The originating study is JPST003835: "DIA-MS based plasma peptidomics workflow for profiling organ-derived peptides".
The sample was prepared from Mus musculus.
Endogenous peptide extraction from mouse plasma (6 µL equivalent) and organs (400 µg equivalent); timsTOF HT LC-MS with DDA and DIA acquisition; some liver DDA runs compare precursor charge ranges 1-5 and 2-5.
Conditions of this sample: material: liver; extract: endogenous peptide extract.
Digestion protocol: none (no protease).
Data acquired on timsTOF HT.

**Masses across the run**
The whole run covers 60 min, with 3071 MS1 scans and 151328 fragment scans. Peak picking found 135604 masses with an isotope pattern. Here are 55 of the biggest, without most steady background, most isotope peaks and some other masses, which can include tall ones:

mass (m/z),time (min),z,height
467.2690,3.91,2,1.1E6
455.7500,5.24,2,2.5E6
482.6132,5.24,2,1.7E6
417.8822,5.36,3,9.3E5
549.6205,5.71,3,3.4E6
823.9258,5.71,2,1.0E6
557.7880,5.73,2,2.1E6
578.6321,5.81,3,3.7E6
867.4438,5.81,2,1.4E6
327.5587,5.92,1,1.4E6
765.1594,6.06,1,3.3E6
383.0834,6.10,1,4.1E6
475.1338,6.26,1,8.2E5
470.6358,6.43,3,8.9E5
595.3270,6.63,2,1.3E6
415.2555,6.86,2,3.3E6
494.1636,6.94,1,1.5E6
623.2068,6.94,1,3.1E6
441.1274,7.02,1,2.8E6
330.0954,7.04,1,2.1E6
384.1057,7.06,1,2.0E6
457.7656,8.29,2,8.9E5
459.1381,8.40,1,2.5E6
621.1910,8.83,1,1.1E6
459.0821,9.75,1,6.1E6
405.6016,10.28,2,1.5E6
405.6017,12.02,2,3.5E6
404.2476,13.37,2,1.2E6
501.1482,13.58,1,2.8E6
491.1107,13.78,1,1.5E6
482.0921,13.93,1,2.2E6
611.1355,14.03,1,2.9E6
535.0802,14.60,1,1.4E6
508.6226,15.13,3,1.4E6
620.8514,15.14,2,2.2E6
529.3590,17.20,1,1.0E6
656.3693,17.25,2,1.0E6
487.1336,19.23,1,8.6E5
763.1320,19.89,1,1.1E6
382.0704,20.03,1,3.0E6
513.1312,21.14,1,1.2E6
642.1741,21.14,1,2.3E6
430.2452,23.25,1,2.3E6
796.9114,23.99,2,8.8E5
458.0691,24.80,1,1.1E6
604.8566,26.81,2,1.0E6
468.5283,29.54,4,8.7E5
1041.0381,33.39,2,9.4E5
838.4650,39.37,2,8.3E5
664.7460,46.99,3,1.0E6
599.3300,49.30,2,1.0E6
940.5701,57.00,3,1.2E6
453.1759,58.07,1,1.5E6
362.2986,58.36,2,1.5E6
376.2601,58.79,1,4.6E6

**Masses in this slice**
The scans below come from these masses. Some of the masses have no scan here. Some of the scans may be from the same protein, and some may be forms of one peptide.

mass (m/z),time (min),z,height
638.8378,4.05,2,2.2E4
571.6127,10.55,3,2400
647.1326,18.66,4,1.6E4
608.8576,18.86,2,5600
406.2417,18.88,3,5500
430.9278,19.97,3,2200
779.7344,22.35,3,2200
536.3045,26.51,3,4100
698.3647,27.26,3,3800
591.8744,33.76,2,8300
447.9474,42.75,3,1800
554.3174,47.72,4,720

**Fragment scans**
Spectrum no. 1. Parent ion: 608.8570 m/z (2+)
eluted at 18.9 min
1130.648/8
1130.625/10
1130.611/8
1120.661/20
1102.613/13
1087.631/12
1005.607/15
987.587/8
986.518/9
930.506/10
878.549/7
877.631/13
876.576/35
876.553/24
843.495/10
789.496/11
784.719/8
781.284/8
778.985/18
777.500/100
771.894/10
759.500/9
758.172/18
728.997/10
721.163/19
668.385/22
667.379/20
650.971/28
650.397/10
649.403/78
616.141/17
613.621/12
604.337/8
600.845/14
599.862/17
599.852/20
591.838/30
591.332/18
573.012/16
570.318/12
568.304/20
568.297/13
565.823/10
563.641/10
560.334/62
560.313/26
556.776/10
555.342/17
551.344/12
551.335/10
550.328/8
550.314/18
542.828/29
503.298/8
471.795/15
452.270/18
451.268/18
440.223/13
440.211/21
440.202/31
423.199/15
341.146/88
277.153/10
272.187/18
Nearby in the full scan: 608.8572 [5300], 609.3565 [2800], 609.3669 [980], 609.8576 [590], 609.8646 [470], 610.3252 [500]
Suggested sequence: PNEVKVVYLR
Probability: 0.99
Protein: Large ribosomal subunit protein uL11 (Rpl12, P35979)
Explained peaks: 451.268 -> y3, 550.328 -> y4, 649.403 -> y5, 777.500 -> y6, 876.576 -> y7, 1005.607 -> y8, 503.298 -> y8^2+, 560.334 -> y9^2+, 341.146 -> b3, 440.211 -> b4, 568.304 -> b5, 667.379 -> b6, 987.587 -> y8-H2O, 1102.613 -> y9-NH3, 551.335 -> y9-H2O^2+, 599.852 -> prec-H2O^2+, 277.153 -> int(YL)

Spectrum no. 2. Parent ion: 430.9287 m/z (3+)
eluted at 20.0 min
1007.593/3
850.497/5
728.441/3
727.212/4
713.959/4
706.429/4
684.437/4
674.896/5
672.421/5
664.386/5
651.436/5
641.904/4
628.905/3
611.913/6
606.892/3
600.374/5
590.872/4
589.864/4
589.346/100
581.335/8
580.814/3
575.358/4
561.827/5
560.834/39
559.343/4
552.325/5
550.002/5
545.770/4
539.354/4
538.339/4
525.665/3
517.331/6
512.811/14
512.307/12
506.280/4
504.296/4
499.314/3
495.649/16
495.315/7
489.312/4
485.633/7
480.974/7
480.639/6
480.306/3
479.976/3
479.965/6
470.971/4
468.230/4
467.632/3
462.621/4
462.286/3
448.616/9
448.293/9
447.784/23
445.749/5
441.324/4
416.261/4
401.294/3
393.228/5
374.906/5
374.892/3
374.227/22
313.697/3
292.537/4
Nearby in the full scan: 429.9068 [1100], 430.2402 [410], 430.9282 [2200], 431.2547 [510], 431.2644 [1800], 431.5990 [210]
Suggested sequence: LGPESRIHLLR
Probability: 0.99
Protein: Large ribosomal subunit protein bL17m (Mrpl17, Q9D8P4)
Explained peaks: 401.294 -> y3, 538.339 -> y4, 651.436 -> y5, 447.784 -> y7^2+, 512.307 -> y8^2+, 560.834 -> y9^2+, 374.227 -> y9^3+, 589.346 -> y10^2+, 445.749 -> b8^2+, 552.325 -> y9-NH3^2+, 512.811 -> y8^2+ isotope

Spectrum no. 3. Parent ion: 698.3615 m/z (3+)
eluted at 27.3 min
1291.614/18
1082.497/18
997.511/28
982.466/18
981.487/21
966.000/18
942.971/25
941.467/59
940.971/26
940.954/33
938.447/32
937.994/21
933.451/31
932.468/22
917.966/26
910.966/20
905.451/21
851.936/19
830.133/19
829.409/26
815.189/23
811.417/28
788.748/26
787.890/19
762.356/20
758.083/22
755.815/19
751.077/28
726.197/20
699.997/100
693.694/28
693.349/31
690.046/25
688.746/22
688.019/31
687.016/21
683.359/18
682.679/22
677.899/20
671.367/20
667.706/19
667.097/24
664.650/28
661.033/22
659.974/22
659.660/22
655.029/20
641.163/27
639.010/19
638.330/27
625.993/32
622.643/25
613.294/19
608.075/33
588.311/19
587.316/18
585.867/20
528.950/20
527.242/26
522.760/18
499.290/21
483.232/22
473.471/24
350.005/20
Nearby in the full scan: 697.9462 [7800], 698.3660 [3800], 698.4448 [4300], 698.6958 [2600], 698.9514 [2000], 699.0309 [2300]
Suggested sequence: VLAPRFQGQNGNYTRMLQ
Probability: 0.90
Protein: Large ribosomal subunit protein bL17m (Mrpl17, Q9D8P4)
Explained peaks: 811.417 -> y6, 982.466 -> y8, 905.451 -> y15^2+, 940.971 -> y16^2+, 997.511 -> y17^2+, 499.290 -> b9^2+, 851.936 -> b15^2+, 483.232 -> y8-NH3^2+, 932.468 -> y16-NH3^2+

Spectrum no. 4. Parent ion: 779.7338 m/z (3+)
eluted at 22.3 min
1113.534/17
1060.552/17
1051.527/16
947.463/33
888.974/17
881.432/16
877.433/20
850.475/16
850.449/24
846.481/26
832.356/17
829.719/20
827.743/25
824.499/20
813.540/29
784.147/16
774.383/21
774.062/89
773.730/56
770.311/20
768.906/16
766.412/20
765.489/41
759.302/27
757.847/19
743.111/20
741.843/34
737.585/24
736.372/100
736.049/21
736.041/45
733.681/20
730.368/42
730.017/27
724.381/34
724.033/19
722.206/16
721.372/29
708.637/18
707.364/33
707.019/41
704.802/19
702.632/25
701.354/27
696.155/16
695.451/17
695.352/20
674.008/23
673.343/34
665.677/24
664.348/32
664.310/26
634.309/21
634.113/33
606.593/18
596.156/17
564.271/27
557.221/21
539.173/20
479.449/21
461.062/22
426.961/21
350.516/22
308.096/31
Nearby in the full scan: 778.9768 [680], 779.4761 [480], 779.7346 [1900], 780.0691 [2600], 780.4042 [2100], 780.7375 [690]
Suggested sequence: QRIALLEEENSRPHTNETSL
Probability: 0.60
Alternatives: another sequence or form (0.40)
Protein: Mutated in colorectal cancers (Mcc, E9PWI3), if the peptide is right
Explained peaks: 664.310 -> y6, 695.451 -> b6, 824.499 -> b7, 768.906 -> b13^2+, 1051.527 -> b18-NH3^2+, 773.730 -> prec-H2O^3+, 774.062 -> prec-NH3^3+

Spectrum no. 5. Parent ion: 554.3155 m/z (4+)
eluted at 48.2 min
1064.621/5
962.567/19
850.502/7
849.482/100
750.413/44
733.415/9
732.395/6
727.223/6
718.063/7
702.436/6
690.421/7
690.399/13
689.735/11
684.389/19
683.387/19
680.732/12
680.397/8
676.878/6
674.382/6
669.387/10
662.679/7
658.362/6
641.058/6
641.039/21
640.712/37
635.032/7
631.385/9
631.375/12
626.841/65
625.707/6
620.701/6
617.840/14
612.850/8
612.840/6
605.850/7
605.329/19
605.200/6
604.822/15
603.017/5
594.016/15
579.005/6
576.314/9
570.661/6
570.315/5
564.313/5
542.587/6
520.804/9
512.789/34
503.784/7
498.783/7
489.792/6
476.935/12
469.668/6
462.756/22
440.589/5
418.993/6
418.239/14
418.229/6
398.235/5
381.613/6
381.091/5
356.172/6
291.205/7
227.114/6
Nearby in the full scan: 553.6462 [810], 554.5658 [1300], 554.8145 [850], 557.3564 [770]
Suggested sequence: SRPNLRAEVQTLVSRVLFE
Probability: 0.98
Protein: Choline dehydrogenase, mitochondrial (Chdh, Q8BJ64)
Explained peaks: 750.413 -> y6, 849.482 -> y7, 962.567 -> y8, 398.235 -> b7^2+, 462.756 -> b8^2+, 576.314 -> b10^2+, 626.841 -> b11^2+, 418.229 -> b11^3+, 683.387 -> b12^2+, 603.017 -> b16^3+, 640.712 -> b17^3+, 689.735 -> b18^3+, 732.395 -> y6-H2O, 227.114 -> b2-NH3, 503.784 -> b9-NH3^2+, 617.840 -> b11-H2O^2+, 674.382 -> b12-H2O^2+

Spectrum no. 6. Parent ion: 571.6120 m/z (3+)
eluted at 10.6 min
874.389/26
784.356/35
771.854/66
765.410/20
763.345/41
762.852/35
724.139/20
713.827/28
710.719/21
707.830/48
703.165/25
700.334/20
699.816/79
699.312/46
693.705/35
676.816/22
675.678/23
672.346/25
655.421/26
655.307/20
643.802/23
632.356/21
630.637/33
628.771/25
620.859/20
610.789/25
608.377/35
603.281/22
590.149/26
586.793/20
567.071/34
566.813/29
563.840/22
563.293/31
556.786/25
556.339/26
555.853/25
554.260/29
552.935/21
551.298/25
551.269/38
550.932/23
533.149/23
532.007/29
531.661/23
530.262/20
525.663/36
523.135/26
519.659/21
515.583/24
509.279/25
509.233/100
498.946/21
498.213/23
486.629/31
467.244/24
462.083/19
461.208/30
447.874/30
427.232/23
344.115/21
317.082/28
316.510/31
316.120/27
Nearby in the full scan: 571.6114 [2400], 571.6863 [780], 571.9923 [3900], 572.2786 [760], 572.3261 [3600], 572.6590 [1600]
Suggested sequence: GLQQDLHHNQDASLH
Probability: 0.90
Protein: Large ribosomal subunit protein bL17m (Mrpl17, Q9D8P4)
Explained peaks: 784.356 -> y7, 461.208 -> y8^2+, 707.830 -> y12^2+, 771.854 -> y13^2+, 427.232 -> b4, 643.802 -> b11^2+, 699.312 -> y12-NH3^2+, 762.852 -> y13-H2O^2+, 763.345 -> y13-NH3^2+, 713.827 -> b13-H2O^2+

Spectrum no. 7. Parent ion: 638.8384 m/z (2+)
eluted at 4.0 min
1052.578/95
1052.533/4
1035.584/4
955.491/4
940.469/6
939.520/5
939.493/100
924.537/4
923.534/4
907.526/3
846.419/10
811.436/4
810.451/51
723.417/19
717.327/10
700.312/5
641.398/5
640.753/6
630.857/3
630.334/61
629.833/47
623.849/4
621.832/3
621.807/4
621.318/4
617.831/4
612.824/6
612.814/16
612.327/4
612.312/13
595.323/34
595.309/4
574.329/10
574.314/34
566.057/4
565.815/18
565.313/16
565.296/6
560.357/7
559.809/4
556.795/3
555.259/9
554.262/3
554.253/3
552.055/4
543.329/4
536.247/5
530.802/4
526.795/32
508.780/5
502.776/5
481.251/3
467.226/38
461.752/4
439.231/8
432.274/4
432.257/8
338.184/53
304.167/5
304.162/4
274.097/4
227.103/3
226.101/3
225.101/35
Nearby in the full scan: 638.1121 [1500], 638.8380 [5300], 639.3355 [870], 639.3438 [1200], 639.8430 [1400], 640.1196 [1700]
Suggested sequence: SHLESYKKRE
Probability: 0.99
Protein: Cytochrome c oxidase subunit 8A, mitochondrial (Cox8a, Q64445)
Explained peaks: 304.162 -> y2, 432.257 -> y3, 560.357 -> y4, 723.417 -> y5, 810.451 -> y6, 939.493 -> y7, 1052.578 -> y8, 526.795 -> y8^2+, 595.323 -> y9^2+, 225.101 -> b2, 338.184 -> b3, 467.226 -> b4, 554.253 -> b5, 717.327 -> b6, 565.313 -> b9^2+, 543.329 -> y4-NH3, 536.247 -> b5-H2O, 955.491 -> b8-H2O, 556.795 -> b9-NH3^2+, 439.231 -> a4, 629.833 -> prec-H2O^2+, 630.334 -> prec-NH3^2+, 565.815 -> b9^2+ isotope

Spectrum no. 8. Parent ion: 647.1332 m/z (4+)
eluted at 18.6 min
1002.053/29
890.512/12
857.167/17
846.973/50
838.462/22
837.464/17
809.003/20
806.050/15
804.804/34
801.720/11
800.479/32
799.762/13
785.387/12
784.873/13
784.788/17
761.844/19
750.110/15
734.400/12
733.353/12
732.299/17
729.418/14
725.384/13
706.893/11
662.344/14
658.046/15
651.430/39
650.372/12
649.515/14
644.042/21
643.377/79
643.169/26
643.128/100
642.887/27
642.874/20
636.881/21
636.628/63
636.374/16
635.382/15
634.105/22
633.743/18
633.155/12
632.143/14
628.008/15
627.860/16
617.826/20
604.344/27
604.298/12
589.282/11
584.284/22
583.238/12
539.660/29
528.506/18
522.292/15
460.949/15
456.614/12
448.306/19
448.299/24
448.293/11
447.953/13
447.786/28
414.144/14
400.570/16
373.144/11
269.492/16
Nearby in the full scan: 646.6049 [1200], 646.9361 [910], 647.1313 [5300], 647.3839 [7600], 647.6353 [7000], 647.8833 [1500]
Suggested sequence: ISHGRVYRRLGLGPESRIHLLR
Probability: 0.60
Alternatives: another sequence or form (0.40)
Protein: Large ribosomal subunit protein bL17m (Mrpl17, Q9D8P4), if the peptide is right
Explained peaks: 651.430 -> y5, 447.786 -> y7^2+, 539.660 -> y14^3+, 750.110 -> y19^3+, 650.372 -> b6, 636.881 -> y11-H2O^2+, 800.479 -> y14-NH3^2+, 837.464 -> b15-H2O^2+, 642.874 -> prec-NH3^4+

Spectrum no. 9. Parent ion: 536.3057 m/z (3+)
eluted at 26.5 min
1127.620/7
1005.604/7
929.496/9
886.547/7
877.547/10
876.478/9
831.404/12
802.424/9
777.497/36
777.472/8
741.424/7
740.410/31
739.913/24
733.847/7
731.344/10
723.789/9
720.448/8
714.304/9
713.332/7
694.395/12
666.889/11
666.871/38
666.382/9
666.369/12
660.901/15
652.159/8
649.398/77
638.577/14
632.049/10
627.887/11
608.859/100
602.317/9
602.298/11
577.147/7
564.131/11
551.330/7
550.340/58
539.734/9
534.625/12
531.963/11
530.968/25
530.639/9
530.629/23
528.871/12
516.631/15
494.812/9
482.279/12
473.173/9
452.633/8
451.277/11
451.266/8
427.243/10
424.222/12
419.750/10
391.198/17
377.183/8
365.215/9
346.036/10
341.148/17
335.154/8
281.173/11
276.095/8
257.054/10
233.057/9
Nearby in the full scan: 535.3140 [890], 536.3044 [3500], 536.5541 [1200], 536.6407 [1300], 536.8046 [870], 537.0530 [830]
Against scan 1, the neutral mass is about 390.20 Da heavier. The peaks in common include scan 1's y3, y4, y5, y6 and y8. Moved by the same mass: that scan's b3 to 731.344 (b6 here).
Suggested sequence: KFDPNEVKVVYLR
Probability: 0.99
Protein: Large ribosomal subunit protein uL11 (Rpl12, P35979)
Explained peaks: 451.266 -> y3, 550.340 -> y4, 649.398 -> y5, 777.497 -> y6, 1005.604 -> y8, 608.859 -> y10^2+, 666.369 -> y11^2+, 739.913 -> y12^2+, 391.198 -> b3, 602.298 -> b5, 731.344 -> b6, 551.330 -> y9-H2O^2+, 713.332 -> b6-H2O, 714.304 -> b6-NH3, 530.629 -> prec-NH3^3+, 341.148 -> int(PNE), 530.968 -> prec-NH3^3+ isotope, 740.410 -> y12^2+ isotope

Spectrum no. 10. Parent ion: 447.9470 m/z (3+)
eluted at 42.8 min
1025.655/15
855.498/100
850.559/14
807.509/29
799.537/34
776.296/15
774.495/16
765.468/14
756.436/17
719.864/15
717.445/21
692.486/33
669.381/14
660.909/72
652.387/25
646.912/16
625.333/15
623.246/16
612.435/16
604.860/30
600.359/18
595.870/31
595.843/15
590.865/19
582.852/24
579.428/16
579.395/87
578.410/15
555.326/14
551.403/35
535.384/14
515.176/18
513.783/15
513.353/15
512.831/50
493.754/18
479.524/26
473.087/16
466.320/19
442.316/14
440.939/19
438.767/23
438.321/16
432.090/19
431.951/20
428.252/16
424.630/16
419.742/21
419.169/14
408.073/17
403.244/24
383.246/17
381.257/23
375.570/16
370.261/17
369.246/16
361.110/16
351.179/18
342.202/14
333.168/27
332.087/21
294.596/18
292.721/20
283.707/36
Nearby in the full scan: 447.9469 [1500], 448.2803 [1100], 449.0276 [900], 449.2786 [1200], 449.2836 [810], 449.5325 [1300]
Suggested sequence: GFIPQALKNLLK
Probability: 0.70
Alternatives: another sequence or form (0.30)
Protein: Speckle targeted PIP5K1A-regulated poly(A) polymerase (Tut1, Q8R3F9), if the peptide is right
Explained peaks: 799.537 -> y7, 512.831 -> y9^2+, 855.498 -> b8, 428.252 -> b8^2+, 419.742 -> b8-NH3^2+

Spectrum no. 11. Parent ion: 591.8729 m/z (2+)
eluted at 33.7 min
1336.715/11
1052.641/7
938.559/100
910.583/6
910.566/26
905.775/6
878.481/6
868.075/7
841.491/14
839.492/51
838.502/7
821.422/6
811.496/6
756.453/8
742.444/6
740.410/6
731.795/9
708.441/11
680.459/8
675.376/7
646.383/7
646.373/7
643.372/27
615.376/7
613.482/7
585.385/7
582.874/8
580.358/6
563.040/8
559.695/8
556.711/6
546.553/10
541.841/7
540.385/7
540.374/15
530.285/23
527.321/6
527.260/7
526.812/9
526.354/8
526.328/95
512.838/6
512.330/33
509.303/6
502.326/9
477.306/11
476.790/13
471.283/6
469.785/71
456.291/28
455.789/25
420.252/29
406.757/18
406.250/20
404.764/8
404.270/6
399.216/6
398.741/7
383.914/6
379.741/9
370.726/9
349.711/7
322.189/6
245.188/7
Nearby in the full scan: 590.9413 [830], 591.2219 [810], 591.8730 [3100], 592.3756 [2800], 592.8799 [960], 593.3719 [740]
Suggested sequence: MKNRIPVVLL
Probability: 0.99
Protein: Nicotinamide/nicotinic acid mononucleotide adenylyltransferase 3 (Nmnat3, Q99JR6)
Explained peaks: 245.188 -> y2, 540.374 -> y5, 526.354 -> y9^2+, 530.285 -> b4, 643.372 -> b5, 322.189 -> b5^2+, 839.492 -> b7, 420.252 -> b7^2+, 938.559 -> b8, 469.785 -> b8^2+, 526.328 -> b9^2+, 615.376 -> a5, 811.496 -> a7, 910.566 -> a8, 582.874 -> prec-H2O^2+, 512.330 -> int(KNRI)

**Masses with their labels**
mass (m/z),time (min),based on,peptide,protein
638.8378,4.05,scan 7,SHLESYKKRE,Cox8a
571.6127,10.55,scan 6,GLQQDLHHNQDASLH,Mrpl17
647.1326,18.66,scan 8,ISHGRVYRRLGLGPESRIHLLR (uncertain),"Mrpl17, if the peptide is right"
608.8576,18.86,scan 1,PNEVKVVYLR,Rpl12
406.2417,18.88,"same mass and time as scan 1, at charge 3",PNEVKVVYLR,Rpl12
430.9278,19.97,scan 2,LGPESRIHLLR,Mrpl17
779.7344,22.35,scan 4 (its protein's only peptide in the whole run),QRIALLEEENSRPHTNETSL (uncertain),"Mcc, if the peptide is right (rests on one peptide)"
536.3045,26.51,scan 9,KFDPNEVKVVYLR,Rpl12
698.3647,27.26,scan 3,VLAPRFQGQNGNYTRMLQ,Mrpl17
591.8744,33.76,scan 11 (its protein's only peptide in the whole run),MKNRIPVVLL,Nmnat3 (rests on one peptide)
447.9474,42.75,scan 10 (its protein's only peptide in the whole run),GFIPQALKNLLK (uncertain),"Tut1, if the peptide is right (rests on one peptide)"
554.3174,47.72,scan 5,SRPNLRAEVQTLVSRVLFE,Chdh

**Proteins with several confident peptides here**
- Scans 1 and 9: 2 peptides of Large ribosomal subunit protein uL11 (Rpl12, P35979). These scans cover residues 4-16 of its 165 residues.
- Scans 2, 3 and 6: 3 peptides of Large ribosomal subunit protein bL17m (Mrpl17, Q9D8P4). These scans cover residues 20-30, 92-109 and 152-166 of its 176 residues. Scan 8 may belong here too.